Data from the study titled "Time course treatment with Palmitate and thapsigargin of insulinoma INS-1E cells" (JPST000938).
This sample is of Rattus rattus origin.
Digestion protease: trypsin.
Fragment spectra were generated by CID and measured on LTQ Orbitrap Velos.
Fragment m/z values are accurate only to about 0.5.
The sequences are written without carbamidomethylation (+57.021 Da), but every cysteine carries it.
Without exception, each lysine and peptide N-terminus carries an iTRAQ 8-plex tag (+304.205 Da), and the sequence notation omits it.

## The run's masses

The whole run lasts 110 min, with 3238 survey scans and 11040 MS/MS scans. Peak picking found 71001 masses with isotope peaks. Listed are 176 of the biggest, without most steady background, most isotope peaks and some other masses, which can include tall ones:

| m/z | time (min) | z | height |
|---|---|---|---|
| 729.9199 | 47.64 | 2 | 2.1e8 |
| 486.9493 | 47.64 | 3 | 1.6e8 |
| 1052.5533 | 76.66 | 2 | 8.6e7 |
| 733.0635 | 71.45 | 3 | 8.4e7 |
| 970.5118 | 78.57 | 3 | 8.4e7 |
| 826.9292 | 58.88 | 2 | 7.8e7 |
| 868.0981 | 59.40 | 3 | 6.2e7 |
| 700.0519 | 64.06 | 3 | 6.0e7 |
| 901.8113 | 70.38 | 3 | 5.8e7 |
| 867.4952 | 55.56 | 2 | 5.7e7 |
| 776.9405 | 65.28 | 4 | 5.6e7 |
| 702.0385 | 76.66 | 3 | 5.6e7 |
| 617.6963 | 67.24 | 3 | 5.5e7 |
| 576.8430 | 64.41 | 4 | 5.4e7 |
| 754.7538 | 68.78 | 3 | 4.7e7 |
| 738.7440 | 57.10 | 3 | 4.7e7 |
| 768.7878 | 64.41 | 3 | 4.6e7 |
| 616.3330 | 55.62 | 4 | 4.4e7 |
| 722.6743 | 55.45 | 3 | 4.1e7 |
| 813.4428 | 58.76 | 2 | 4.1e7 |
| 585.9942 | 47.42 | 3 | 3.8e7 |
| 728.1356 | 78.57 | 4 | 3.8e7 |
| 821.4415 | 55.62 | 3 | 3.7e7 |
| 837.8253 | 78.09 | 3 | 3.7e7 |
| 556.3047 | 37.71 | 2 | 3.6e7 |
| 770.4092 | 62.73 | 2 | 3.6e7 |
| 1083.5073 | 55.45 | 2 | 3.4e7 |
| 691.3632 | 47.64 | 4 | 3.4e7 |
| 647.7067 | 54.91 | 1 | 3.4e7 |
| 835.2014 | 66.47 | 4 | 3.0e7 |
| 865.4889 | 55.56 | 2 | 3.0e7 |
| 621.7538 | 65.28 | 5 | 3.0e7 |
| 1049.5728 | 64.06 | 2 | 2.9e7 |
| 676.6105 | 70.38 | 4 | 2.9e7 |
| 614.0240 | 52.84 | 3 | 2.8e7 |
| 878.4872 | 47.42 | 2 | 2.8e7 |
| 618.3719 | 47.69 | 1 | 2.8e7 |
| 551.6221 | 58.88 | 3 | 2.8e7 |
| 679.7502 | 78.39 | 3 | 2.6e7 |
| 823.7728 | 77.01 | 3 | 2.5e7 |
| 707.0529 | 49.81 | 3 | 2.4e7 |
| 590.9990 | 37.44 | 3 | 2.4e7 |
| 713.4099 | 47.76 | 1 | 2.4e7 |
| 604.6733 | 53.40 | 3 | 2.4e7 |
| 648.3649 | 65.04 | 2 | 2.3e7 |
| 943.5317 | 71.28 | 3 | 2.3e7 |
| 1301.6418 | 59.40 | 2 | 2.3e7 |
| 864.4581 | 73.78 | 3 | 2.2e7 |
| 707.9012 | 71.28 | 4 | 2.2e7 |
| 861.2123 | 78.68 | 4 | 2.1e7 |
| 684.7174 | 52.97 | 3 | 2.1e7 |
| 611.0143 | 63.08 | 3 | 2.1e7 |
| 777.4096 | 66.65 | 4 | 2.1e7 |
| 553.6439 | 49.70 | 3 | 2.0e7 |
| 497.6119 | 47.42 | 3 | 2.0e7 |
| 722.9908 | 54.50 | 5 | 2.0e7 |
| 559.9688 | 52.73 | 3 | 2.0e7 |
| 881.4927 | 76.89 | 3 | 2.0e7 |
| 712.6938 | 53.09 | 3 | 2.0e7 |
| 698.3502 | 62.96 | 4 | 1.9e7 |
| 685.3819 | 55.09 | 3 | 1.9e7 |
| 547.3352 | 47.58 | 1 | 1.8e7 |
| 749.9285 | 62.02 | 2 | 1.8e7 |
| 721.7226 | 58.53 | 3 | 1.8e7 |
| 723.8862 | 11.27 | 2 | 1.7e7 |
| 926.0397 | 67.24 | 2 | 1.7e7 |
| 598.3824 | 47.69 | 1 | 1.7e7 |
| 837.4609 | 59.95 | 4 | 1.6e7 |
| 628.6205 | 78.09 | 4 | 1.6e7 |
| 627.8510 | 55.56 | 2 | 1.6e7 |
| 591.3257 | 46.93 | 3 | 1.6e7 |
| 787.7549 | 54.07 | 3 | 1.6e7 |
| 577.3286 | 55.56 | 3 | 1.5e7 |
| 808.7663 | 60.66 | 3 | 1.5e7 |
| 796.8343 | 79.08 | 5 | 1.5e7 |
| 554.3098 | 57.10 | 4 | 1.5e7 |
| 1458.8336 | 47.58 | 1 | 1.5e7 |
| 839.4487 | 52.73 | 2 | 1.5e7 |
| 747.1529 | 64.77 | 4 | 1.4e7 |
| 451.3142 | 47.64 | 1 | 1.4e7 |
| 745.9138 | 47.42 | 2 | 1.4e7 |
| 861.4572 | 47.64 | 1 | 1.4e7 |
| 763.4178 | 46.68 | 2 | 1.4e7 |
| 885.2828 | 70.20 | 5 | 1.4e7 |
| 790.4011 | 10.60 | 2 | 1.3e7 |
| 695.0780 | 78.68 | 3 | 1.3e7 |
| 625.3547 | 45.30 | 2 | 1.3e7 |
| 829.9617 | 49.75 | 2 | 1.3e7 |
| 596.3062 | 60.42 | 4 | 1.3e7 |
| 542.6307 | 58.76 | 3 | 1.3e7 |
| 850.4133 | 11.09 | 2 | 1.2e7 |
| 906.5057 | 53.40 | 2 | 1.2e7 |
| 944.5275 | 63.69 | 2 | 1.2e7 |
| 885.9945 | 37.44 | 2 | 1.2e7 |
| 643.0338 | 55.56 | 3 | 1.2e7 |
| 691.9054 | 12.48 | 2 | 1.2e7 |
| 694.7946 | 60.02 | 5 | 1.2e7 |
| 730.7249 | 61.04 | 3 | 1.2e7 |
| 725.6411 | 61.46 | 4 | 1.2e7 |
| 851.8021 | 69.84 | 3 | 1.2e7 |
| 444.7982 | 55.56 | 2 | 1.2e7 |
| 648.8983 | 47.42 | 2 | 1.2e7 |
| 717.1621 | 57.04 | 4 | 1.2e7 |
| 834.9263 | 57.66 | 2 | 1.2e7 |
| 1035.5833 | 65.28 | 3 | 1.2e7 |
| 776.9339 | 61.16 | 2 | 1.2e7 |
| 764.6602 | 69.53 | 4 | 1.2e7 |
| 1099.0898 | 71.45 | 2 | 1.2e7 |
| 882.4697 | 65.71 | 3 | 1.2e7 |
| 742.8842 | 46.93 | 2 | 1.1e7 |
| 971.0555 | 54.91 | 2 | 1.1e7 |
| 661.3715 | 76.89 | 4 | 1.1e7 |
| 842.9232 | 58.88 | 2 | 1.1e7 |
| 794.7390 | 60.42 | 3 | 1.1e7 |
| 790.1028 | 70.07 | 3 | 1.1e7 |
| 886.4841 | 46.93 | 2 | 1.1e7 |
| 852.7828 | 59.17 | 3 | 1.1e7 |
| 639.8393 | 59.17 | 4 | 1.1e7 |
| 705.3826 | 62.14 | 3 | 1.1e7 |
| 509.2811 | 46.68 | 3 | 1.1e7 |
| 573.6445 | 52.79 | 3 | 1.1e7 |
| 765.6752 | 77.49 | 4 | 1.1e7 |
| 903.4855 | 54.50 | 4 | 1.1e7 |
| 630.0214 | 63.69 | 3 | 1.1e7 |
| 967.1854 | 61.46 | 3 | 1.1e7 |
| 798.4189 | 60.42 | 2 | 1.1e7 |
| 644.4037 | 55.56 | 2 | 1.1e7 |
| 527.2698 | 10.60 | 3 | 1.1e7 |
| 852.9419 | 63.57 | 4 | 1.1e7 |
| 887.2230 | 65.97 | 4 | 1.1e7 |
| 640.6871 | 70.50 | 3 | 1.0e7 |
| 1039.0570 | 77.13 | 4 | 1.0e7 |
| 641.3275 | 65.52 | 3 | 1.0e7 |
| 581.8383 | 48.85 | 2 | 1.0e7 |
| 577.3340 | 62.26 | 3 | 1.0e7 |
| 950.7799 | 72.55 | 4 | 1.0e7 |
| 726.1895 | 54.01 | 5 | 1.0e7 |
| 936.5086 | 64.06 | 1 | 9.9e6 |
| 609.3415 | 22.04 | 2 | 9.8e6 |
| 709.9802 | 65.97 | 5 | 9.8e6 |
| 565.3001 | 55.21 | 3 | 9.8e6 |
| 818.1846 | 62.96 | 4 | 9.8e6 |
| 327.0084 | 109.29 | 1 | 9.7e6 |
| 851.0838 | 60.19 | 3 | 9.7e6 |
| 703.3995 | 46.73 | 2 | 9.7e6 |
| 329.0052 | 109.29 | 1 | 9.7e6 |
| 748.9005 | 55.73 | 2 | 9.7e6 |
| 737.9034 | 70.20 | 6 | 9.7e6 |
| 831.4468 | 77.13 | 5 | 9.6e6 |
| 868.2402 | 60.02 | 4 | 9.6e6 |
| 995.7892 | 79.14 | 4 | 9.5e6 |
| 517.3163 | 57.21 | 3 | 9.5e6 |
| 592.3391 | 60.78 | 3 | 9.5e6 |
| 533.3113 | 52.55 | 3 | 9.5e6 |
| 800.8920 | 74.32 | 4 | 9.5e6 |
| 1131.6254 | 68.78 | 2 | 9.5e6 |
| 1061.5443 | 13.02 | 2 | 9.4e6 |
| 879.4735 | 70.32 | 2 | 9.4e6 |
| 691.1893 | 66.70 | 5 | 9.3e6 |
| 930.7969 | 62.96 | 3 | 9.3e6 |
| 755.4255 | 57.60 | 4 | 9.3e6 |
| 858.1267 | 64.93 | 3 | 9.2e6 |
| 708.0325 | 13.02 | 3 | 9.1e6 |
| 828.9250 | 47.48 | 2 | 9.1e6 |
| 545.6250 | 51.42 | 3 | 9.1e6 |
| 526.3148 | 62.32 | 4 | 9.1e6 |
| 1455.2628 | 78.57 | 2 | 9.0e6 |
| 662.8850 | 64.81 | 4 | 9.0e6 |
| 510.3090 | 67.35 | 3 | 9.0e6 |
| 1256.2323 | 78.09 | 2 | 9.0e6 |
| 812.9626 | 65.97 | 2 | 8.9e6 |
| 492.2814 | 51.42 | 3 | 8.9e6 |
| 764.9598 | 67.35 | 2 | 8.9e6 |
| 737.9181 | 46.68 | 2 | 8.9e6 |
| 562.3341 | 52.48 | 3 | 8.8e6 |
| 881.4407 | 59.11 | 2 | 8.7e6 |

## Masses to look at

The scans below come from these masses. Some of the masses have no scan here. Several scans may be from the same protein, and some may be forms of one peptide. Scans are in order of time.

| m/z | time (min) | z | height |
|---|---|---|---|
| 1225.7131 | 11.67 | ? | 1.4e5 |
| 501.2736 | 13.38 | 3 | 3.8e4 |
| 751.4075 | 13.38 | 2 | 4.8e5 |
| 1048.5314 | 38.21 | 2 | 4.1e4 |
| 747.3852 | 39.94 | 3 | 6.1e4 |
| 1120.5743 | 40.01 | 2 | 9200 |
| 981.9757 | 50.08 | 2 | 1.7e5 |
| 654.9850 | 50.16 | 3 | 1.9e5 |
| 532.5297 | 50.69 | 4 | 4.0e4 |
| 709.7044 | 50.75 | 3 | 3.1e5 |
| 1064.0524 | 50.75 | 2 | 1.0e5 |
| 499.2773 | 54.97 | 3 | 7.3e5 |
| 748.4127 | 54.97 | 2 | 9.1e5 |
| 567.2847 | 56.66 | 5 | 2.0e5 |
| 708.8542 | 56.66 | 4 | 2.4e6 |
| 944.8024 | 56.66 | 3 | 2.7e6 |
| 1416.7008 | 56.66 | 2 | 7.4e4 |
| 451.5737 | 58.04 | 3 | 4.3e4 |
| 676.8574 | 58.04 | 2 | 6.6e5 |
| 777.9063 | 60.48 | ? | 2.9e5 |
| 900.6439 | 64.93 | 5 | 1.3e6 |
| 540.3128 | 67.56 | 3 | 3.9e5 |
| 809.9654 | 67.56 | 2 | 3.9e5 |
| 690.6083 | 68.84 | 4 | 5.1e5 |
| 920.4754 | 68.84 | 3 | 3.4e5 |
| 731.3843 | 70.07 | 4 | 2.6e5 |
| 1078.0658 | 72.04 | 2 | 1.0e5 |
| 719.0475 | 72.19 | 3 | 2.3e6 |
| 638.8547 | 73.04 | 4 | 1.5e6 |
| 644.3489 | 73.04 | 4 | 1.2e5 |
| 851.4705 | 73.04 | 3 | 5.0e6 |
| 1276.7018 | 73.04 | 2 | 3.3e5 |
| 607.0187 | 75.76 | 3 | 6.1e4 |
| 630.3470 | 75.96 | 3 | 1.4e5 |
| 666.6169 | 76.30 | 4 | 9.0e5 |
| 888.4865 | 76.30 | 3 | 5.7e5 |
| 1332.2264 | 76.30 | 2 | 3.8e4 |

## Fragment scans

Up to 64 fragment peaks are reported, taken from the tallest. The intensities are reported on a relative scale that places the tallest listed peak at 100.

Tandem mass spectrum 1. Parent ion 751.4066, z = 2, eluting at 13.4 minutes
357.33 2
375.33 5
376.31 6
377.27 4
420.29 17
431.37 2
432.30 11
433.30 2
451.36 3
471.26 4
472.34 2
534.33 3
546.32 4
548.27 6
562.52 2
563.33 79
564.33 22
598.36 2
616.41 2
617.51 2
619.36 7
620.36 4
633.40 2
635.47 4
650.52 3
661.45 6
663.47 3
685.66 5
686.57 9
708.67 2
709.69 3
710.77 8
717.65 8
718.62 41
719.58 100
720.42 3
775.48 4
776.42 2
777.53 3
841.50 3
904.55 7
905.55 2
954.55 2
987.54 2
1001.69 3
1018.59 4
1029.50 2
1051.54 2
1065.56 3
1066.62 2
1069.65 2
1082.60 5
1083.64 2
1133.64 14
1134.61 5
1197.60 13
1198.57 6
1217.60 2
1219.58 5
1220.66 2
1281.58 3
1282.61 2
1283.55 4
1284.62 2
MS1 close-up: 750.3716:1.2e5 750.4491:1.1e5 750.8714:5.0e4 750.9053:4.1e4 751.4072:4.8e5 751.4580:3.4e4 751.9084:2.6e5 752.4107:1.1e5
Marked peaks:
451.36	y(1)+
598.36	y(2)+
841.50	y(4)+
954.55	y(5)+
1082.60	y(6)+
420.29	b(1)+
548.27	b(2)+
661.45	b(3)+
775.48	b(4)+
904.55	b(5)+
1051.54	b(6)+
1065.56	y(6)-NH3+
633.40	a(3)+
776.42	b(4)+ isotope
905.55	b(5)+ isotope
1066.62	y(6)-NH3+ isotope
1083.64	y(6)+ isotope
Call: DQLNEM(ox)K [high, 90%]
Protein: Microtubule-actin cross-linking factor 1 (Macf1, D3ZHV2, Rattus norvegicus)

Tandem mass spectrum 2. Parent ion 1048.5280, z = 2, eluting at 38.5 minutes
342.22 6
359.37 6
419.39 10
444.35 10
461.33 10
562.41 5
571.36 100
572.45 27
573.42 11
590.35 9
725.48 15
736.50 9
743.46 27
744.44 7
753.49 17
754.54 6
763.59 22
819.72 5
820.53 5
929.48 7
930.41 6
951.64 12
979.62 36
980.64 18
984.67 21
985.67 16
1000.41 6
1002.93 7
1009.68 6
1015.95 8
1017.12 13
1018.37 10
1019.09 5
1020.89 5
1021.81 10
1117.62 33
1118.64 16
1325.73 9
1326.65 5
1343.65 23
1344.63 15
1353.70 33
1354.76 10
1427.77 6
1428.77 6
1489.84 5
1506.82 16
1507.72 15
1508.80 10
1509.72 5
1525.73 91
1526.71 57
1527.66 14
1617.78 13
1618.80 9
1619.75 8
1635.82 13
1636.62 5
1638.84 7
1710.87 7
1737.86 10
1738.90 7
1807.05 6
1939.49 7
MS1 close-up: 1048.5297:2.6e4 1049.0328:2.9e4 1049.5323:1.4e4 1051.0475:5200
Marked peaks:
359.37	y(3)+
571.36	y(5)+
743.46	y(7)+
929.48	y(9)+
1117.62	y(11)+
1343.65	y(13)+
1506.82	y(14)+
1635.82	y(15)+
461.33	b(1)+
590.35	b(2)+
753.49	b(3)+
979.62	b(5)+
1353.70	b(9)+
1525.73	b(11)+
763.59	b(11)++
1638.84	b(12)+
1737.86	b(13)+
342.22	y(3)-NH3+
1489.84	y(14)-NH3+
1617.78	y(15)-H2O+
736.50	b(3)-NH3+
1807.05	b(14)-H2O+
562.41	a(2)+
951.64	a(5)+
725.48	a(3)+ or y(7)-H2O+
1325.73	y(13)-H2O+ or a(9)+
744.44	y(7)+ isotope
754.54	b(3)+ isotope
980.64	b(5)+ isotope
1118.64	y(11)+ isotope
1344.63	y(13)+ isotope
1354.76	b(9)+ isotope
1526.71	b(11)+ isotope
1636.62	y(15)+ isotope
1738.90	b(13)+ isotope
Call: REYPESTGEGDLVSPR [very high, 99%]
Protein: G protein-regulated inducer of neurite outgrowth 1 (Gprin1, A0A8I6AJM0, Rattus norvegicus)

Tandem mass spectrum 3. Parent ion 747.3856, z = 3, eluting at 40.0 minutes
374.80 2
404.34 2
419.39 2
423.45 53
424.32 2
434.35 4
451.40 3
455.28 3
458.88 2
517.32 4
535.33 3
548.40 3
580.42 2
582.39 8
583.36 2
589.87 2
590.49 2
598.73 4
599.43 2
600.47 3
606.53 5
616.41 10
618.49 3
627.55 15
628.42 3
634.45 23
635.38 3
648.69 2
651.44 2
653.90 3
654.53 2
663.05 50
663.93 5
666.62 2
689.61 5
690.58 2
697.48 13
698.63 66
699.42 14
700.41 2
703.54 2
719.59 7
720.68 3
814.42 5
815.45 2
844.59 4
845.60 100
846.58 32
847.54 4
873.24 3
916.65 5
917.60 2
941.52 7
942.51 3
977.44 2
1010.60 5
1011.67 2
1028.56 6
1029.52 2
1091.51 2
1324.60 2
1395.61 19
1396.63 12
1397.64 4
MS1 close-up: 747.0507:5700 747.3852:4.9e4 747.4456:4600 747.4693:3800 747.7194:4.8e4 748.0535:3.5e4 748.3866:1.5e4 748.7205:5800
Marked peaks:
451.40	y(1)+
580.42	y(2)+
651.44	y(3)+
845.60	y(5)+
423.45	y(5)++
916.65	y(6)+
419.39	b(1)+
582.39	b(2)+
697.48	b(3)+
941.52	b(5)+
1028.56	b(6)+
627.55	b(9)++
1324.60	b(10)+
663.05	b(10)++
1395.61	b(11)+
698.63	b(11)++
434.35	y(1)-NH3+
634.45	y(3)-NH3+
1010.60	b(6)-H2O+
589.87	b(8)-H2O++
618.49	b(9)-H2O++
653.90	b(10)-H2O++
583.36	b(2)+ isotope
635.38	y(3)-NH3+ isotope
846.58	y(5)+ isotope
917.60	y(6)+ isotope
942.51	b(5)+ isotope
1011.67	b(6)-H2O+ isotope
1029.52	b(6)+ isotope
1396.63	b(11)+ isotope
Call: NYDPM(ox)SPAGAAPPAEK [very high, 99%]
Protein: Poly [ADP-ribose] polymerase (Parp4, A0A096MK99, Rattus norvegicus)

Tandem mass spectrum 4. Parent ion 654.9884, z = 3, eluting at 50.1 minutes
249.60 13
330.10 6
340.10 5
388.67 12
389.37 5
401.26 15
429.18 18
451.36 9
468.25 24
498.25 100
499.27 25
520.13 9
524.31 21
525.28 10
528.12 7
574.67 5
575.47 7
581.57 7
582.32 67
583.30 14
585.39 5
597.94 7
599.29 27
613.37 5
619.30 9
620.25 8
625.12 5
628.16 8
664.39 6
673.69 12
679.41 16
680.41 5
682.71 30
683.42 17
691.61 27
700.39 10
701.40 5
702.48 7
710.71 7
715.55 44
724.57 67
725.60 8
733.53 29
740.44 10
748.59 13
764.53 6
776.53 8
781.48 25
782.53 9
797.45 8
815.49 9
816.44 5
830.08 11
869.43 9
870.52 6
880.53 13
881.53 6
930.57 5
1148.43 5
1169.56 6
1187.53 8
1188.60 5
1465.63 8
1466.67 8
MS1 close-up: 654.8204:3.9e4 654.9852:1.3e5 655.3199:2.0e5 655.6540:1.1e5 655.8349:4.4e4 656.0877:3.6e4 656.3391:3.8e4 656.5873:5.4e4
Marked peaks:
401.26	y(3)+
498.25	y(4)+
249.60	y(4)++
599.29	y(5)+
700.39	y(6)+
815.49	y(7)+
1187.53	y(10)+
691.61	y(12)++
748.59	y(14)++
468.25	b(1)+
582.32	b(3)+
679.41	b(4)+
776.53	b(5)+
388.67	b(5)++
930.57	b(7)+
1148.43	b(8)+
682.71	b(10)++
1465.63	b(11)+
733.53	b(11)++
1169.56	y(10)-H2O+
585.39	y(10)-H2O++
724.57	b(11)-H2O++
499.27	y(4)+ isotope
583.30	b(3)+ isotope
680.41	b(4)+ isotope
701.40	y(6)+ isotope
816.44	y(7)+ isotope
1188.60	y(10)+ isotope
1466.67	b(11)+ isotope
Call: YGGPPPGW(diox)DTTPPER [high, 90%]
Protein: APOBEC1 complementation factor (A1cf, Q923K9, Rattus norvegicus)

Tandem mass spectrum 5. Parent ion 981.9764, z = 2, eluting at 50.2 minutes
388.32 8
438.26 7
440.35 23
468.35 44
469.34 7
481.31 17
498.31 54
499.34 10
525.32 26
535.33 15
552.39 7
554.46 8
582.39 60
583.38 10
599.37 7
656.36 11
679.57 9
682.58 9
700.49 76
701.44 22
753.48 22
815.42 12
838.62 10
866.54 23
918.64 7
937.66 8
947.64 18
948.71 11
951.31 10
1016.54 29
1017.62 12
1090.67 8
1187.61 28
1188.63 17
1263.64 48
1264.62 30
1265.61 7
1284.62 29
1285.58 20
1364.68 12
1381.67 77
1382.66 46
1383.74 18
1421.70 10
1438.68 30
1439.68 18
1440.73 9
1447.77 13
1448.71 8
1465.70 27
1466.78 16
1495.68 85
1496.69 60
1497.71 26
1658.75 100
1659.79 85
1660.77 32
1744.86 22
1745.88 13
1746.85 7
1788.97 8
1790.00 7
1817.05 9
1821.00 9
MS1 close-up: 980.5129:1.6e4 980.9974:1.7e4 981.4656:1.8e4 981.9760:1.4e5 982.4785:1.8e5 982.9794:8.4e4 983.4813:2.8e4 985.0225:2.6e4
Same neutral mass as scan 4, at another charge and at about the same time. Recurring here: that scan's b(3)+, b(4)+, b(11)+, y(4)+, y(5)+, y(6)+, y(7)+ and y(10)+.
Marked peaks:
498.31	y(4)+
599.37	y(5)+
700.49	y(6)+
815.42	y(7)+
1090.67	y(9)+
1187.61	y(10)+
1284.62	y(11)+
1381.67	y(12)+
1438.68	y(13)+
1495.68	y(14)+
468.35	b(1)+
525.32	b(2)+
582.39	b(3)+
679.57	b(4)+
1263.64	b(9)+
1364.68	b(10)+
1465.70	b(11)+
1788.97	b(14)+
481.31	y(4)-NH3+
1016.54	y(8)-NH3+
1421.70	y(13)-NH3+
1447.77	b(11)-H2O+
440.35	a(1)+
554.46	a(3)+
469.34	b(1)+ isotope
499.34	y(4)+ isotope
583.38	b(3)+ isotope
701.44	y(6)+ isotope
1017.62	y(8)-NH3+ isotope
1188.63	y(10)+ isotope
1264.62	b(9)+ isotope
1285.58	y(11)+ isotope
1382.66	y(12)+ isotope
1439.68	y(13)+ isotope
1466.78	b(11)+ isotope
1496.69	y(14)+ isotope
1790.00	b(14)+ isotope
Call: YGGPPPGW(diox)DTTPPER [high, 90%]
Protein: APOBEC1 complementation factor (A1cf, Q923K9, Rattus norvegicus)

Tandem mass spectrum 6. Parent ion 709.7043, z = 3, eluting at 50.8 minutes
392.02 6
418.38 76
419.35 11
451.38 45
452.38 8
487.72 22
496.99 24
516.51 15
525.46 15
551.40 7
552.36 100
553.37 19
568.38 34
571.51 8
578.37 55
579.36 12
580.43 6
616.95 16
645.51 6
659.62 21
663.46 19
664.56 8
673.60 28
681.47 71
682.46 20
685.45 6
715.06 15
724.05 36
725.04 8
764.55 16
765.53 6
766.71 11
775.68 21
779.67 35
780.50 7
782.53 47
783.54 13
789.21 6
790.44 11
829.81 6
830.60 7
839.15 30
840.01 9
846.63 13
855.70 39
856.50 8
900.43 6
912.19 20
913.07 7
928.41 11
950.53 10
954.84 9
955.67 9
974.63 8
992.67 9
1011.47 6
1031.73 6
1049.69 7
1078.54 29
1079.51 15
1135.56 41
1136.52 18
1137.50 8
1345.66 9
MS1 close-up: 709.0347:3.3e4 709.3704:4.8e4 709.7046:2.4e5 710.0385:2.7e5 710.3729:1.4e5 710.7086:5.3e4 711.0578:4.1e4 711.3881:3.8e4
Marked peaks:
451.38	y(1)+
552.36	y(2)+
681.47	y(3)+
782.53	y(4)+
392.02	y(4)++
992.67	y(6)+
496.99	y(6)++
1049.69	y(7)+
525.46	y(7)++
775.68	y(11)++
855.70	y(12)++
418.38	b(1)+
578.37	b(2)+
790.44	b(4)+
950.53	b(5)+
1078.54	b(6)+
1135.56	b(7)+
568.38	b(7)++
616.95	b(8)++
1345.66	b(9)+
673.60	b(9)++
724.05	b(10)++
839.15	b(12)++
663.46	y(3)-H2O+
764.55	y(4)-H2O+
974.63	y(6)-H2O+
1031.73	y(7)-H2O+
516.51	y(7)-H2O++
846.63	y(12)-H2O++
715.06	b(10)-H2O++
779.67	b(11)-H2O++
419.35	b(1)+ isotope
452.38	y(1)+ isotope
553.37	y(2)+ isotope
579.36	b(2)+ isotope
664.56	y(3)-H2O+ isotope
682.46	y(3)+ isotope
783.54	y(4)+ isotope
1079.51	b(6)+ isotope
1136.52	b(7)+ isotope
Call: ICPDCQGPLTETK [very high, 99%]
Protein: Probable proline--tRNA ligase, mitochondrial (Pars2, Q5M7W7, Rattus norvegicus)

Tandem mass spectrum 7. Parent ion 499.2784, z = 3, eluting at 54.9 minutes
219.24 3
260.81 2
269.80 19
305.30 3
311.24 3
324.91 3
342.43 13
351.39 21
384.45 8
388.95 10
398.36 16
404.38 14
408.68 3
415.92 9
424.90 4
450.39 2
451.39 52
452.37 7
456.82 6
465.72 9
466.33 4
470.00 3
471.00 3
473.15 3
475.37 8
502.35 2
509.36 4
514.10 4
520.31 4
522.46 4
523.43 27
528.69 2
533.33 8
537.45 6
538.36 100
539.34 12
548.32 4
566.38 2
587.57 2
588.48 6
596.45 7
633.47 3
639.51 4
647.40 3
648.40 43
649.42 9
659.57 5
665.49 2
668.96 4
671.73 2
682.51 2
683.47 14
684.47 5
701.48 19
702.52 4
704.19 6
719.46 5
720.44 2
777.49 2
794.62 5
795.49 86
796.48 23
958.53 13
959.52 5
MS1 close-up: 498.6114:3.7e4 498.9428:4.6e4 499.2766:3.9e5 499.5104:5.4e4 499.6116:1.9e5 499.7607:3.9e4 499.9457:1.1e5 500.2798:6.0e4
Marked peaks:
451.39	y(1)+
538.36	y(2)+
269.80	y(2)++
701.48	y(3)+
351.39	y(3)++
424.90	y(4)++
404.38	b(1)+
533.33	b(2)+
648.40	b(3)+
795.49	b(4)+
398.36	b(4)++
958.53	b(5)+
523.43	b(6)++
683.47	y(3)-H2O+
415.92	y(4)-H2O++
777.49	b(4)-H2O+
452.37	y(1)+ isotope
539.34	y(2)+ isotope
649.42	b(3)+ isotope
702.52	y(3)+ isotope
796.48	b(4)+ isotope
959.52	b(5)+ isotope
Call: VEDFYSK [very high, 99%]
Protein: Microtubule-actin cross-linking factor 1 (Macf1, D3ZHV2, Rattus norvegicus)

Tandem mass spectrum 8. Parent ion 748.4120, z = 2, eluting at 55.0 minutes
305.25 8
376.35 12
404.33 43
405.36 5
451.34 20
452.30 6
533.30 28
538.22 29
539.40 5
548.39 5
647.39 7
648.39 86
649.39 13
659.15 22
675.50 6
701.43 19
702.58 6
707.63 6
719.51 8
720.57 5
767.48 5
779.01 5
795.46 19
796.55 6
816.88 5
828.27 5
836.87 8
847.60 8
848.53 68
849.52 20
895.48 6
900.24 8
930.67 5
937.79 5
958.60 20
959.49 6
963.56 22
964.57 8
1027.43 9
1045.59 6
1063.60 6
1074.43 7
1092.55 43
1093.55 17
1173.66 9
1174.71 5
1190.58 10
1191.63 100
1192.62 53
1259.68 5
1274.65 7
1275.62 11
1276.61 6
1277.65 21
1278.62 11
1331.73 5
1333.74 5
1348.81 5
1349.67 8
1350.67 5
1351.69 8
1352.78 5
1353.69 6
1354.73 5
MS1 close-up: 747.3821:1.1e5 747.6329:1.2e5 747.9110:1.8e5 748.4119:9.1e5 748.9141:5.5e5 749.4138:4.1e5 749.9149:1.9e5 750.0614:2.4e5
The same neutral mass as scan 7, in a different charge state and at about the same time. Shared peaks include scan 7's b(1)+, b(2)+, b(3)+, b(4)+, b(5)+, y(1)+ and y(3)+.
Marked peaks:
451.34	y(1)+
701.43	y(3)+
848.53	y(4)+
963.56	y(5)+
1092.55	y(6)+
404.33	b(1)+
533.30	b(2)+
648.39	b(3)+
795.46	b(4)+
958.60	b(5)+
1045.59	b(6)+
376.35	a(1)+
767.48	a(4)+
405.36	b(1)+ isotope
452.30	y(1)+ isotope
649.39	b(3)+ isotope
702.58	y(3)+ isotope
796.55	b(4)+ isotope
849.52	y(4)+ isotope
959.49	b(5)+ isotope
964.57	y(5)+ isotope
1093.55	y(6)+ isotope
Call: VEDFYSK [very high, 99%]
Protein: Microtubule-actin cross-linking factor 1 (Macf1, D3ZHV2, Rattus norvegicus)

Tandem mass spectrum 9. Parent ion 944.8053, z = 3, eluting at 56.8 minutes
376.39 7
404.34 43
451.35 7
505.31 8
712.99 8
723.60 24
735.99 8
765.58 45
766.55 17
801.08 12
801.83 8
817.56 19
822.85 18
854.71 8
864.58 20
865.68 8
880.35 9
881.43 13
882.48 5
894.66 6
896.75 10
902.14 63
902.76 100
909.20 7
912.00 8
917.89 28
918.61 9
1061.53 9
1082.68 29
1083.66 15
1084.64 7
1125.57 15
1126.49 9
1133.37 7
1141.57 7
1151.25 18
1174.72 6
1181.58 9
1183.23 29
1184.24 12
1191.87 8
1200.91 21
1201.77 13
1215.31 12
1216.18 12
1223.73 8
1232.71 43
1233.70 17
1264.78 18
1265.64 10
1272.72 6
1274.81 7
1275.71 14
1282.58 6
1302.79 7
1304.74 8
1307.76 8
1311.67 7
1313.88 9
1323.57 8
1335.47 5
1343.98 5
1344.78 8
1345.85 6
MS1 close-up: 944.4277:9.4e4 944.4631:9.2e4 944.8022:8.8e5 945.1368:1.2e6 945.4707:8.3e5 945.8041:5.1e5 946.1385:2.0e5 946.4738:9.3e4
Marked peaks:
451.35	y(1)+
765.58	y(4)+
864.58	y(5)+
1082.68	y(7)+
1344.78	y(9)+
723.60	y(10)++
854.71	y(12)++
912.00	y(13)++
1215.31	y(18)++
404.34	b(1)+
505.31	b(2)+
881.43	b(5)+
1125.57	b(7)+
1272.72	b(8)+
1191.87	b(18)++
918.61	y(6)-NH3+
735.99	b(10)-H2O++
817.56	b(11)-H2O++
376.39	a(1)+
865.68	y(5)+ isotope
882.48	b(5)+ isotope
1083.66	y(7)+ isotope
1126.49	b(7)+ isotope
1345.85	y(9)+ isotope
Call: VTM(ox)NDEDM(ox)DTYVFAVGTRK [very high, 99%]
Protein: PAT complex subunit CCDC47 (Ccdc47, Q5U2X6, Rattus norvegicus)

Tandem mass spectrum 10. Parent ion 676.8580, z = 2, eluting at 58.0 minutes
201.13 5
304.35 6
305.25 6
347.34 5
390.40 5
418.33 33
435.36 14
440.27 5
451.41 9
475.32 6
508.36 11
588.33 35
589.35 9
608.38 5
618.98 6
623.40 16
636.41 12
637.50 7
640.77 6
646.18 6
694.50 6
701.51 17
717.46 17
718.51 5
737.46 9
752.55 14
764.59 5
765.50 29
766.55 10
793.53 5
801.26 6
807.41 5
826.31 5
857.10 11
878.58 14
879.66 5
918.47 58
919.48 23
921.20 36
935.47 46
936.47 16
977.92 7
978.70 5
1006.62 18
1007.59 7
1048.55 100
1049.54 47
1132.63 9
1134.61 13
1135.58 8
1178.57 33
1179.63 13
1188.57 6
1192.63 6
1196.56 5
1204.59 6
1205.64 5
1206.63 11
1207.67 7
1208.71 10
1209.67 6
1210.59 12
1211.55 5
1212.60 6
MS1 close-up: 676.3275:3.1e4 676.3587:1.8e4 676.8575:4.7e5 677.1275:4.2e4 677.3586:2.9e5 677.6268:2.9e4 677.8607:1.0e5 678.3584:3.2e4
Marked peaks:
347.34	y(3)+
475.32	y(4)+
588.33	y(5)+
717.46	y(6)+
935.47	y(7)+
418.33	b(1)+
636.41	b(2)+
765.50	b(3)+
878.58	b(4)+
1006.62	b(5)+
1178.57	b(7)+
918.47	y(7)-NH3+
390.40	a(1)+
608.38	a(2)+
737.46	a(3)+
589.35	y(5)+ isotope
718.51	y(6)+ isotope
766.55	b(3)+ isotope
879.66	b(4)+ isotope
919.48	y(7)-NH3+ isotope
936.47	y(7)+ isotope
1007.59	b(5)+ isotope
1179.63	b(7)+ isotope
Call: LW(diox)ELQGDR [high, 90%]
Protein: UMP-CMP kinase 2, mitochondrial (Cmpk2, D3ZC63, Rattus norvegicus)

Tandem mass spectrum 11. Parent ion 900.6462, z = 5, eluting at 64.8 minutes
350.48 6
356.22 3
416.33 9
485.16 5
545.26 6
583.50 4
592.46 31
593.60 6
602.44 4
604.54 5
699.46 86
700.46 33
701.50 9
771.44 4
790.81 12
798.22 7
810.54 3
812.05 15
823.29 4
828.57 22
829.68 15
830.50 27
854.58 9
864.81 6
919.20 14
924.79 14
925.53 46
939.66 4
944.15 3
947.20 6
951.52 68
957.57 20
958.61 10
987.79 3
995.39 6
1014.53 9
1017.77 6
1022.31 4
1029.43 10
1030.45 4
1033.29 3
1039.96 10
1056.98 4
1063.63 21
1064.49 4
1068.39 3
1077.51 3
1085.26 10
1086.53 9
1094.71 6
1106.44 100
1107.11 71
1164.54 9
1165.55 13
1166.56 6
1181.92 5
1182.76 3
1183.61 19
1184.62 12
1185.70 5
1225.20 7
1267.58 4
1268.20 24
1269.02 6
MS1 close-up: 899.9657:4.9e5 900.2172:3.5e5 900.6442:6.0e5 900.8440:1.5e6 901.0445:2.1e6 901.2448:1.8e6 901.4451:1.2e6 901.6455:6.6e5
Marked peaks:
416.33	y(4)+
602.44	y(6)+
699.46	y(7)+
350.48	y(7)++
828.57	y(8)+
957.57	y(9)+
1086.53	y(10)+
1183.61	y(11)+
592.46	y(11)++
995.39	b(6)+
1094.71	b(7)+
919.20	b(14)++
987.79	b(15)++
1063.63	b(26)+++
1106.44	b(27)+++
1165.55	y(11)-H2O+
700.46	y(7)+ isotope
829.68	y(8)+ isotope
958.61	y(9)+ isotope
1166.56	y(11)-H2O+ isotope
1184.62	y(11)+ isotope
Call: SESEEEVLLVSSSRHPDRW(diox)IVP(ox)GGGMEPEEEPSVAAVR [very low, 30%]; alternatively SESEEEVLLVSSSRHPDRW(diox)IVPGGGM(ox)EPEEEPSVAAVR [very low, 5%]
Protein: Diphosphoinositol polyphosphate phosphohydrolase 1 (Nudt3, Q566C7, Rattus norvegicus), if the peptide is right

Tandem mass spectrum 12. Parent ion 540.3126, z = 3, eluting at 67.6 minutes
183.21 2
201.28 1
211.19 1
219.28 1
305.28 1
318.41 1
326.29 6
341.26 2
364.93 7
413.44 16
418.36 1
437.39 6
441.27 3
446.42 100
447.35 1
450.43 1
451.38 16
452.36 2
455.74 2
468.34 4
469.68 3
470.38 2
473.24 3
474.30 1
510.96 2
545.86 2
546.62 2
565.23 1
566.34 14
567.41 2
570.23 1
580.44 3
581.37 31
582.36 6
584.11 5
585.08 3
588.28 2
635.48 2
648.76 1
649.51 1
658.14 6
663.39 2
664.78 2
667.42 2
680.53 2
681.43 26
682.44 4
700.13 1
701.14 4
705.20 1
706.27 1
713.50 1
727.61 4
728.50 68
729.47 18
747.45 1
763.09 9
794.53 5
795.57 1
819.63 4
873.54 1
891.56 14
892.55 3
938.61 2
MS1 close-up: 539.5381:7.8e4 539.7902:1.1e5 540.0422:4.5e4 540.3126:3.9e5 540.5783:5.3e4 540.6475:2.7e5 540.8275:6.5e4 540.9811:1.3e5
Marked peaks:
451.38	y(1)+
566.34	y(2)+
681.43	y(3)+
794.53	y(4)+
891.56	y(5)+
446.42	y(5)++
468.34	b(1)+
581.37	b(2)+
728.50	b(3)+
413.44	b(4)++
437.39	y(5)-H2O++
452.36	y(1)+ isotope
567.41	y(2)+ isotope
582.36	b(2)+ isotope
682.44	y(3)+ isotope
729.47	b(3)+ isotope
795.57	y(4)+ isotope
892.55	y(5)+ isotope
Call: YIFPLDDK [very high, 99%]
Protein: Poly [ADP-ribose] polymerase (Parp4, A0A096MK99, Rattus norvegicus)

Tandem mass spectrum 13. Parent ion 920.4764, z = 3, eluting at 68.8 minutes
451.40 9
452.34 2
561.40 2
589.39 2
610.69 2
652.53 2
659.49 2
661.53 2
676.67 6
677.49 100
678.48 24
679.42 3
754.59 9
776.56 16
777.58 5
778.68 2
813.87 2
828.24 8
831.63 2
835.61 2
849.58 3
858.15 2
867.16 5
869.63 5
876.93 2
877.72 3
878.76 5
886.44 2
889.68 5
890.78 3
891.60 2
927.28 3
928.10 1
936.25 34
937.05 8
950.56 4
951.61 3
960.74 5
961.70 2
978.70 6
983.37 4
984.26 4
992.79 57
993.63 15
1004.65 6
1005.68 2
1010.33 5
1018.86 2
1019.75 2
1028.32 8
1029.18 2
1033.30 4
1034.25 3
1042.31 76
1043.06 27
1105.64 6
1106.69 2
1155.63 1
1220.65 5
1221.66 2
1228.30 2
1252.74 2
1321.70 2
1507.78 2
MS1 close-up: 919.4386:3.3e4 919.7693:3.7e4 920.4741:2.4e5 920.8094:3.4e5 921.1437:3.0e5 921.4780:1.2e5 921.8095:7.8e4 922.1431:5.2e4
Marked peaks:
451.40	y(1)+
677.49	y(3)+
776.56	y(4)+
889.68	y(5)+
1004.65	y(6)+
1105.64	y(7)+
1252.74	y(8)+
589.39	b(2)+
950.56	b(5)+
1220.65	b(8)+
1321.70	b(9)+
661.53	b(9)++
1507.78	b(11)+
754.59	b(11)++
828.24	b(12)++
878.76	b(13)++
936.25	b(14)++
992.79	b(15)++
1042.31	b(16)++
869.63	b(13)-H2O++
678.48	y(3)+ isotope
777.58	y(4)+ isotope
890.78	y(5)+ isotope
951.61	b(5)+ isotope
1005.68	y(6)+ isotope
1106.69	y(7)+ isotope
1221.66	b(8)+ isotope
Call: FHM(ox)VDGNVTGEFTDLVPEK [very high, 99%]
Protein: Activator of 90 kDa heat shock protein ATPase homolog 1 (Ahsa1, M0R811, Rattus norvegicus)

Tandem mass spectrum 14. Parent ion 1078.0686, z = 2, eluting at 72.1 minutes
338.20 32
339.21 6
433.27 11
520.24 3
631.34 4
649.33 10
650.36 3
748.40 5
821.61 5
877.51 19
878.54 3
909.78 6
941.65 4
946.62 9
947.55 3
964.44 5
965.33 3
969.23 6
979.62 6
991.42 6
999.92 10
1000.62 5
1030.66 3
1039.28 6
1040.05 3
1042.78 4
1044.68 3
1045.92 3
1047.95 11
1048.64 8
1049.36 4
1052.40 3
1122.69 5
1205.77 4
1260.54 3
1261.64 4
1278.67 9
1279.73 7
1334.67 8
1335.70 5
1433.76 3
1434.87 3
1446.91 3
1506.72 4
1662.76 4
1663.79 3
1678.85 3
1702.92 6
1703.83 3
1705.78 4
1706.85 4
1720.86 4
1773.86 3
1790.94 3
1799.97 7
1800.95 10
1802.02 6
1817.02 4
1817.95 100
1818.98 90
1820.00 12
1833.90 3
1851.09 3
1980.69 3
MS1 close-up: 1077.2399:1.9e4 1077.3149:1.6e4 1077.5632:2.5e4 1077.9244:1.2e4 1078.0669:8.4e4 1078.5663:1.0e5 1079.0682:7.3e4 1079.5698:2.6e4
Marked peaks:
338.20	y(2)+
821.61	y(6)+
1278.67	y(10)+
1506.72	y(12)+
433.27	b(1)+
520.24	b(2)+
649.33	b(3)+
748.40	b(4)+
877.51	b(5)+
964.44	b(6)+
1205.77	b(8)+
1334.67	b(9)+
1433.76	b(10)+
1702.92	b(12)+
1817.95	b(13)+
1261.64	y(10)-NH3+
1705.78	y(14)-NH3+
631.34	b(3)-H2O+
946.62	b(6)-H2O+
1799.97	b(13)-H2O+
1800.95	b(13)-NH3+
650.36	b(3)+ isotope
878.54	b(5)+ isotope
965.33	b(6)+ isotope
1279.73	y(10)+ isotope
1335.70	b(9)+ isotope
1434.87	b(10)+ isotope
1703.83	b(12)+ isotope
1706.85	y(14)-NH3+ isotope
1802.02	b(13)-NH3+ isotope
1818.98	b(13)+ isotope
Call: QSEVESIQEVLRDYR [very high, 99%]
Protein: Microtubule-actin cross-linking factor 1 (Macf1, D3ZHV2, Rattus norvegicus)

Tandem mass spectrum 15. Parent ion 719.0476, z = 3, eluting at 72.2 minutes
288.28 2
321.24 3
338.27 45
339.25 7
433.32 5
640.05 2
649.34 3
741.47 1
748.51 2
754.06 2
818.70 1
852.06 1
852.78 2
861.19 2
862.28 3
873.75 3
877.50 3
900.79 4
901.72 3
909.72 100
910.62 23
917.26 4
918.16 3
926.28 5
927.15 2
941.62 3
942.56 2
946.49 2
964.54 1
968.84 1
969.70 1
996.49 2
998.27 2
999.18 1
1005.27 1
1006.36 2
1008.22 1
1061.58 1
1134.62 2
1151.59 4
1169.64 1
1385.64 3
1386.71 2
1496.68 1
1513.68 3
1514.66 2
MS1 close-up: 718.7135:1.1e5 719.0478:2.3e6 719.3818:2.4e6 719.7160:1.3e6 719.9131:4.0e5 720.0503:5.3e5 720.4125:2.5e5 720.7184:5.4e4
Same neutral mass as scan 14, in a different charge state and at about the same time. Recurring here: scan 14's b(1)+, b(3)+, b(5)+ and y(2)+.
Marked peaks:
338.27	y(2)+
862.28	y(14)++
433.32	b(1)+
649.34	b(3)+
877.50	b(5)+
909.72	b(13)++
321.24	y(2)-NH3+
Call: QSEVESIQEVLRDYR [very high, 99%]
Protein: Microtubule-actin cross-linking factor 1 (Macf1, D3ZHV2, Rattus norvegicus)

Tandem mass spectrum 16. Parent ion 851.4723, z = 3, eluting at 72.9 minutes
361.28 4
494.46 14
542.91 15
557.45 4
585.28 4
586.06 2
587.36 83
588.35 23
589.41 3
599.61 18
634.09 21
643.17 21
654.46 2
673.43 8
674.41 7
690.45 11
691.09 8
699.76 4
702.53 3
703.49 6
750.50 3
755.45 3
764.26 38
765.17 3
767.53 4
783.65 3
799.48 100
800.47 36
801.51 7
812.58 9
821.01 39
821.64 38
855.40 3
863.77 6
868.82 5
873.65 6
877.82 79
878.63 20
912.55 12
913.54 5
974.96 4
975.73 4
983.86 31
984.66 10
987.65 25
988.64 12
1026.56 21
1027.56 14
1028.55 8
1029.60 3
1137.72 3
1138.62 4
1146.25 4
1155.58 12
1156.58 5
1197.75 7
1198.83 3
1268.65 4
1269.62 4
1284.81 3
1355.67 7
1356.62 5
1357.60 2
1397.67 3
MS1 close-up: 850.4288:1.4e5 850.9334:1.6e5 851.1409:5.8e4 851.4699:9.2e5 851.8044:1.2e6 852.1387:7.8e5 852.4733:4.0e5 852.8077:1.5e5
Marked peaks:
361.28	y(3)+
587.36	y(5)+
702.53	y(6)+
799.48	y(7)+
912.55	y(8)+
1026.56	y(9)+
1155.58	y(10)+
1268.65	y(11)+
1355.67	y(12)+
783.65	y(14)++
703.49	b(3)+
873.65	b(5)+
987.65	b(6)+
494.46	b(6)++
542.91	b(7)++
1197.75	b(8)+
599.61	b(8)++
1284.81	b(9)+
643.17	b(9)++
764.26	b(11)++
821.01	b(12)++
877.82	b(13)++
983.86	b(15)++
1146.25	b(18)++
1138.62	y(10)-NH3+
557.45	b(2)-NH3+
690.45	b(10)-H2O++
588.35	y(5)+ isotope
800.47	y(7)+ isotope
913.54	y(8)+ isotope
988.64	b(6)+ isotope
1027.56	y(9)+ isotope
1156.58	y(10)+ isotope
1198.83	b(8)+ isotope
1269.62	y(11)+ isotope
1356.62	y(12)+ isotope
Call: RLEGLNPLSLENLPDPEVSR [very high, 99%]
Protein: Coiled-coil domain-containing protein 86 (Ccdc86, Q5XIB5, Rattus norvegicus)

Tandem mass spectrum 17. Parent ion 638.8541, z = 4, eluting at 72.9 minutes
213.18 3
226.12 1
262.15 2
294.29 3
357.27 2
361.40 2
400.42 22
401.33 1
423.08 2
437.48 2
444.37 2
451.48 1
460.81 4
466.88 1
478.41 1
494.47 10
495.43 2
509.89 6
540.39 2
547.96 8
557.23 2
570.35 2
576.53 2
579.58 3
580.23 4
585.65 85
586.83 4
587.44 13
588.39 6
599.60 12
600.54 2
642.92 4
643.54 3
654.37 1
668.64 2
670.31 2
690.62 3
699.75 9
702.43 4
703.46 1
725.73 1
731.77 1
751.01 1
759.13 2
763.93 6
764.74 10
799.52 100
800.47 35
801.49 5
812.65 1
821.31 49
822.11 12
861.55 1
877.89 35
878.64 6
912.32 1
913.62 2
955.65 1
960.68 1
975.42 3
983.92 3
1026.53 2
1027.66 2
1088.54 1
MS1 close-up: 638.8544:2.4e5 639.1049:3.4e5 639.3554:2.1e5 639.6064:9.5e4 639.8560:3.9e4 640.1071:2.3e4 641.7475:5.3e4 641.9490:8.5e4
The same neutral mass as scan 16, at another charge and at about the same time. Shared peaks include scan 16's b(12)++, b(13)++, b(15)++, y(3)+, y(5)+, y(6)+, y(7)+ and y(9)+.
Marked peaks:
262.15	y(2)+
361.40	y(3)+
587.44	y(5)+
294.29	y(5)++
702.43	y(6)+
799.52	y(7)+
400.42	y(7)++
1026.53	y(9)+
437.48	b(5)++
494.47	b(6)++
599.60	b(8)++
642.92	b(9)++
699.75	b(10)++
763.93	b(11)++
821.31	b(12)++
877.89	b(13)++
983.92	b(15)++
690.62	b(10)-H2O++
588.39	y(5)+ isotope
800.47	y(7)+ isotope
1027.66	y(9)+ isotope
Call: RLEGLNPLSLENLPDPEVSR [very high, 99%]
Protein: Coiled-coil domain-containing protein 86 (Ccdc86, Q5XIB5, Rattus norvegicus)

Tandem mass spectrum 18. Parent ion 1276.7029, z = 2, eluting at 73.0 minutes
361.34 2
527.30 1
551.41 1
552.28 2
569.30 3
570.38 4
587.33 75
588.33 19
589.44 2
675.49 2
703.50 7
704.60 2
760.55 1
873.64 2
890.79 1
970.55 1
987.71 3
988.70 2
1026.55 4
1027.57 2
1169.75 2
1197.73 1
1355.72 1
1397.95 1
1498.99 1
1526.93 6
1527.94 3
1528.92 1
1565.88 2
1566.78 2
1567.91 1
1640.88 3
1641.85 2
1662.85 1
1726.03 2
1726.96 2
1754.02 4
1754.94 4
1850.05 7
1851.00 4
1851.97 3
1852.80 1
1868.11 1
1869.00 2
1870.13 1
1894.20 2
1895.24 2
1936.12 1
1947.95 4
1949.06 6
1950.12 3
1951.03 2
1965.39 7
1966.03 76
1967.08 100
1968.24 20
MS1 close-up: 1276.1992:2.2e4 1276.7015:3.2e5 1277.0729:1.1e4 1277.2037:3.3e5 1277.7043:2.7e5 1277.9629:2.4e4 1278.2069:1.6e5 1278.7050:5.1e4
Same neutral mass as scan 16, in a different charge state and at about the same time. Shared peaks include that scan's b(3)+, b(6)+, b(8)+, y(3)+, y(5)+ and y(9)+.
Marked peaks:
361.34	y(3)+
587.33	y(5)+
1026.55	y(9)+
1565.88	y(14)+
1850.05	y(17)+
703.50	b(3)+
987.71	b(6)+
1197.73	b(8)+
1526.93	b(11)+
1640.88	b(12)+
1754.02	b(13)+
1966.03	b(15)+
570.38	y(5)-NH3+
970.55	b(6)-NH3+
1949.06	b(15)-NH3+
675.49	a(3)+
588.33	y(5)+ isotope
704.60	b(3)+ isotope
988.70	b(6)+ isotope
1027.57	y(9)+ isotope
1527.94	b(11)+ isotope
1566.78	y(14)+ isotope
1641.85	b(12)+ isotope
1754.94	b(13)+ isotope
1950.12	b(15)-NH3+ isotope
1967.08	b(15)+ isotope
Call: RLEGLNPLSLENLPDPEVSR [very high, 99%]
Protein: Coiled-coil domain-containing protein 86 (Ccdc86, Q5XIB5, Rattus norvegicus)

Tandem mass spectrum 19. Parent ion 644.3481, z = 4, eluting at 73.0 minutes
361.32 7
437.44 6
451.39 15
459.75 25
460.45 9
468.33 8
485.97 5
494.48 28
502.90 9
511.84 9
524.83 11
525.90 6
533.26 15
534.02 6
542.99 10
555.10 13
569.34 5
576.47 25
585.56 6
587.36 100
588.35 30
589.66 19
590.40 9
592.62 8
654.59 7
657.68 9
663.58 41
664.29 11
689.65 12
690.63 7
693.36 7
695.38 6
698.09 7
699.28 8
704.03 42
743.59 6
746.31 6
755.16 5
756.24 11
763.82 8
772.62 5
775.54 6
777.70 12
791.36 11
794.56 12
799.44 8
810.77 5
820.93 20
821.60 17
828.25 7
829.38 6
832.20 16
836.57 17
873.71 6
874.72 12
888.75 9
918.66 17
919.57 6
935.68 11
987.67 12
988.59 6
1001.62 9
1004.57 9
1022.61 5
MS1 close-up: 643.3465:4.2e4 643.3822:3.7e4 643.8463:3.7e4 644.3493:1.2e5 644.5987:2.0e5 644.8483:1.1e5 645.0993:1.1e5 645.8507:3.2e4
Marked peaks: nothing assigned
Call: unknown

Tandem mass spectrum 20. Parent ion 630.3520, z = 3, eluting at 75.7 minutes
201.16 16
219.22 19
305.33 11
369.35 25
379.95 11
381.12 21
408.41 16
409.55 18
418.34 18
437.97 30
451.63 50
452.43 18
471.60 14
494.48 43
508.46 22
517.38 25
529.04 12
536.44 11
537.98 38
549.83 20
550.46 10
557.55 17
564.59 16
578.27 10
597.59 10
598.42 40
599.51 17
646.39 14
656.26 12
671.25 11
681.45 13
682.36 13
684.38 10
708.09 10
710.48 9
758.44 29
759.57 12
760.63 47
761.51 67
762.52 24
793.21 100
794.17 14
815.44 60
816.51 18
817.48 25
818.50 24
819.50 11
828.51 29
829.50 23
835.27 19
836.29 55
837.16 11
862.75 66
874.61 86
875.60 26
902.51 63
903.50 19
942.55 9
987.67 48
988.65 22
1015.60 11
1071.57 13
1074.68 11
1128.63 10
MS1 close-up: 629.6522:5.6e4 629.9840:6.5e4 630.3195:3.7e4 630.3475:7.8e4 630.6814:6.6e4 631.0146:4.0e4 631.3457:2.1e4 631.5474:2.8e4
Marked peaks:
598.42	y(2)+
758.44	y(3)+
379.95	y(3)++
815.44	y(4)+
408.41	y(4)++
902.51	y(5)+
451.63	y(5)++
1015.60	y(6)+
508.46	y(6)++
1128.63	y(7)+
418.34	b(1)+
517.38	b(2)+
761.51	b(4)+
874.61	b(5)+
437.97	b(5)++
987.67	b(6)+
494.48	b(6)++
1074.68	b(7)+
537.98	b(7)++
862.75	b(10)++
529.04	b(7)-H2O++
557.55	b(8)-H2O++
646.39	b(3)+ or b(9)++
599.51	y(2)+ isotope
759.57	y(3)+ isotope
762.52	b(4)+ isotope
816.51	y(4)+ isotope
875.60	b(5)+ isotope
903.50	y(5)+ isotope
988.65	b(6)+ isotope
Call: LVEDILSGCKM(ox) [high, 90%]
Protein: Maternal embryonic leucine zipper kinase (Melk, D4A6T6, Rattus norvegicus)

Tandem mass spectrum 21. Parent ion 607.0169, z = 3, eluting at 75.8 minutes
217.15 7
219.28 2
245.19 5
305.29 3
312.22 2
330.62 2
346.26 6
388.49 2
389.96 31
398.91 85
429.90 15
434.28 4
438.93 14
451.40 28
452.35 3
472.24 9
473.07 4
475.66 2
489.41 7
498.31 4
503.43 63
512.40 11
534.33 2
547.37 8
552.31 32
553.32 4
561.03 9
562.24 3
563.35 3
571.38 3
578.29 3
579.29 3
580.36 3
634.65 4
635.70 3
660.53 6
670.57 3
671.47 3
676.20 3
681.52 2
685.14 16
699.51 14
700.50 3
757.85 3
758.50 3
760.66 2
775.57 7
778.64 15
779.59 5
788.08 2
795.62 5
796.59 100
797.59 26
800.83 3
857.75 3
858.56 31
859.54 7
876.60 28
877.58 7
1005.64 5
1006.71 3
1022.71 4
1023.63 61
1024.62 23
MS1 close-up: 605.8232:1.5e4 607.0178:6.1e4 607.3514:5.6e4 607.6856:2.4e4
Marked peaks:
451.40	y(1)+
552.31	y(2)+
699.51	y(3)+
796.59	y(4)+
398.91	y(4)++
472.24	y(5)++
547.37	b(2)+
660.53	b(3)+
775.57	b(4)+
876.60	b(5)+
438.93	b(5)++
1023.63	b(6)+
512.40	b(6)++
561.03	b(7)++
685.14	b(9)++
681.52	y(3)-H2O+
778.64	y(4)-H2O+
858.56	b(5)-H2O+
429.90	b(5)-H2O++
1005.64	b(6)-H2O+
503.43	b(6)-H2O++
452.35	y(1)+ isotope
553.32	y(2)+ isotope
700.50	y(3)+ isotope
797.59	y(4)+ isotope
859.54	b(5)-H2O+ isotope
877.58	b(5)+ isotope
1006.71	b(6)-H2O+ isotope
1024.62	b(6)+ isotope
Call: ELLDTFPFTK [very high, 99%]
Protein: Unconventional myosin-VIIb (Myo7b, F1M885, Rattus norvegicus)

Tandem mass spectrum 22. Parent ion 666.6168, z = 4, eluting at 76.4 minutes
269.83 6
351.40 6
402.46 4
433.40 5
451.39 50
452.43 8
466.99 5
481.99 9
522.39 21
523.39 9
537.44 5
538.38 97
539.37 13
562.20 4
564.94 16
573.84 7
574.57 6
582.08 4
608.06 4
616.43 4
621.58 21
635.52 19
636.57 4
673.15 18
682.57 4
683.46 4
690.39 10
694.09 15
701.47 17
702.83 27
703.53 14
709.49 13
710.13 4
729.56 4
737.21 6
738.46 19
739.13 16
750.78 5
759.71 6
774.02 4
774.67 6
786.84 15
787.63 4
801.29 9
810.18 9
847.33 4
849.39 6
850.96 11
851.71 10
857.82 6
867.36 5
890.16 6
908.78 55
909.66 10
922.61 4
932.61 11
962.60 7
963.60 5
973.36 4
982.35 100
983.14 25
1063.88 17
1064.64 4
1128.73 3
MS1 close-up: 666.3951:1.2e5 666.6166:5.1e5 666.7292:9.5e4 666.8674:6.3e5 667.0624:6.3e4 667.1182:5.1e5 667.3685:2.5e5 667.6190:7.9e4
Against scan 7, this peptide measures about 1167.62 Da heavier. Recurring here: that scan's y(1)+, y(2)+, y(2)++, y(3)+ and y(3)++. Moved by the same mass, divided by the ion's charge: that scan's b(4)++ to 982.35 (b(14)++ here).
Marked peaks:
451.39	y(1)+
538.38	y(2)+
269.83	y(2)++
701.47	y(3)+
351.40	y(3)++
702.83	y(9)++
759.71	y(10)++
810.18	y(11)++
690.39	b(3)+
932.61	b(5)+
737.21	b(10)++
786.84	b(11)++
850.96	b(12)++
908.78	b(13)++
982.35	b(14)++
1063.88	b(15)++
683.46	y(3)-H2O+
694.09	y(9)-H2O++
1128.73	b(7)-H2O+
621.58	b(8)-H2O++
452.43	y(1)+ isotope
539.37	y(2)+ isotope
Call: QEQLELTLGRVEDFYSK [very high, 99%]
Protein: Microtubule-actin cross-linking factor 1 (Macf1, D3ZHV2, Rattus norvegicus)

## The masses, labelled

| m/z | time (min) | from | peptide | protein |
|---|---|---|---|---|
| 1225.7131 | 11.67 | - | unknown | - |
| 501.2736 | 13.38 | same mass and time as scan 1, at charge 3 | DQLNEM(ox)K | Macf1 |
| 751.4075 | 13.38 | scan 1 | DQLNEM(ox)K | Macf1 |
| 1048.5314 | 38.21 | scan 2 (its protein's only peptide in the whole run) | REYPESTGEGDLVSPR | Gprin1 (rests on one peptide) |
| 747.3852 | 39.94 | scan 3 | NYDPM(ox)SPAGAAPPAEK | Parp4 |
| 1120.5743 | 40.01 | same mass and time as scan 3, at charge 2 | NYDPM(ox)SPAGAAPPAEK | Parp4 |
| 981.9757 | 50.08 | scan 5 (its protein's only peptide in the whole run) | YGGPPPGW(diox)DTTPPER | A1cf (rests on one peptide) |
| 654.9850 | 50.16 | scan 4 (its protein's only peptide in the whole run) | YGGPPPGW(diox)DTTPPER | A1cf (rests on one peptide) |
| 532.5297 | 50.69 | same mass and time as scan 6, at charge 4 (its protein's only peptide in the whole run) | ICPDCQGPLTETK | Pars2 (rests on one peptide) |
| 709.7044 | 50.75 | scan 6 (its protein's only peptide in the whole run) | ICPDCQGPLTETK | Pars2 (rests on one peptide) |
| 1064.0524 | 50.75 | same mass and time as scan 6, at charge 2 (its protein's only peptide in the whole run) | ICPDCQGPLTETK | Pars2 (rests on one peptide) |
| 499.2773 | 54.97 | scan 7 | VEDFYSK | Macf1 |
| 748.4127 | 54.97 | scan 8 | VEDFYSK | Macf1 |
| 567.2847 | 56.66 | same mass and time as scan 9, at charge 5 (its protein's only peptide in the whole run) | VTM(ox)NDEDM(ox)DTYVFAVGTRK | Ccdc47 (rests on one peptide) |
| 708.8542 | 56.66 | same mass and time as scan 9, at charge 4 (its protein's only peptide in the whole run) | VTM(ox)NDEDM(ox)DTYVFAVGTRK | Ccdc47 (rests on one peptide) |
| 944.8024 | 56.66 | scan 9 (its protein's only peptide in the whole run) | VTM(ox)NDEDM(ox)DTYVFAVGTRK | Ccdc47 (rests on one peptide) |
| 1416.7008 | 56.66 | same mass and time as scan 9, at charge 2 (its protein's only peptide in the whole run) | VTM(ox)NDEDM(ox)DTYVFAVGTRK | Ccdc47 (rests on one peptide) |
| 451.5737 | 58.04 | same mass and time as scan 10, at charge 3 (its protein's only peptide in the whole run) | LW(diox)ELQGDR | Cmpk2 (rests on one peptide) |
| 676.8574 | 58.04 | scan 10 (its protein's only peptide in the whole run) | LW(diox)ELQGDR | Cmpk2 (rests on one peptide) |
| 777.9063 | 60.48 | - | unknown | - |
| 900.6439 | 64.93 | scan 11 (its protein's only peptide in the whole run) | SESEEEVLLVSSSRHPDRW(diox)IVP(ox)GGGMEPEEEPSVAAVR (only a guess) | Nudt3, if the peptide is right (rests on one peptide) |
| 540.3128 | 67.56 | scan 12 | YIFPLDDK | Parp4 |
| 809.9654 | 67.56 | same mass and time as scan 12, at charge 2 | YIFPLDDK | Parp4 |
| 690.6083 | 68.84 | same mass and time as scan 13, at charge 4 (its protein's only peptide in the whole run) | FHM(ox)VDGNVTGEFTDLVPEK | Ahsa1 (rests on one peptide) |
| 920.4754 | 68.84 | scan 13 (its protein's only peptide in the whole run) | FHM(ox)VDGNVTGEFTDLVPEK | Ahsa1 (rests on one peptide) |
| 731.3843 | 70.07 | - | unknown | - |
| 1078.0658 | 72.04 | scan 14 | QSEVESIQEVLRDYR | Macf1 |
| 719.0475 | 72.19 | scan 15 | QSEVESIQEVLRDYR | Macf1 |
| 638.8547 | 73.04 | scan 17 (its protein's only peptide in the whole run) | RLEGLNPLSLENLPDPEVSR | Ccdc86 (rests on one peptide) |
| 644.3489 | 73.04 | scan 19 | unknown | - |
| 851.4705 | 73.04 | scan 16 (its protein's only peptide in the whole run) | RLEGLNPLSLENLPDPEVSR | Ccdc86 (rests on one peptide) |
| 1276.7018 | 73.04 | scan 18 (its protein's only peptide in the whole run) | RLEGLNPLSLENLPDPEVSR | Ccdc86 (rests on one peptide) |
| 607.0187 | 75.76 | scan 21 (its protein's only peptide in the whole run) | ELLDTFPFTK | Myo7b (rests on one peptide) |
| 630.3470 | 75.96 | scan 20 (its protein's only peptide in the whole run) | LVEDILSGCKM(ox) | Melk (rests on one peptide) |
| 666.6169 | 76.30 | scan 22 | QEQLELTLGRVEDFYSK | Macf1 |
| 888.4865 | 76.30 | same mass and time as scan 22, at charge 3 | QEQLELTLGRVEDFYSK | Macf1 |
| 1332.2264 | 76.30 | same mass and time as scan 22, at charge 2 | QEQLELTLGRVEDFYSK | Macf1 |

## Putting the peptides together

- Scans 1, 7, 8, 14, 15 and 22: 4 peptides of Microtubule-actin cross-linking factor 1 (Macf1, D3ZHV2, Rattus norvegicus). These scans cover residues 1267-1281, 3158-3174 and 4193-4199 of its 5430 residues.
- Scans 3 and 12: 2 peptides of Poly [ADP-ribose] polymerase (Parp4, A0A096MK99, Rattus norvegicus). These scans cover residues 91-106 and 666-673 of its 1819 residues.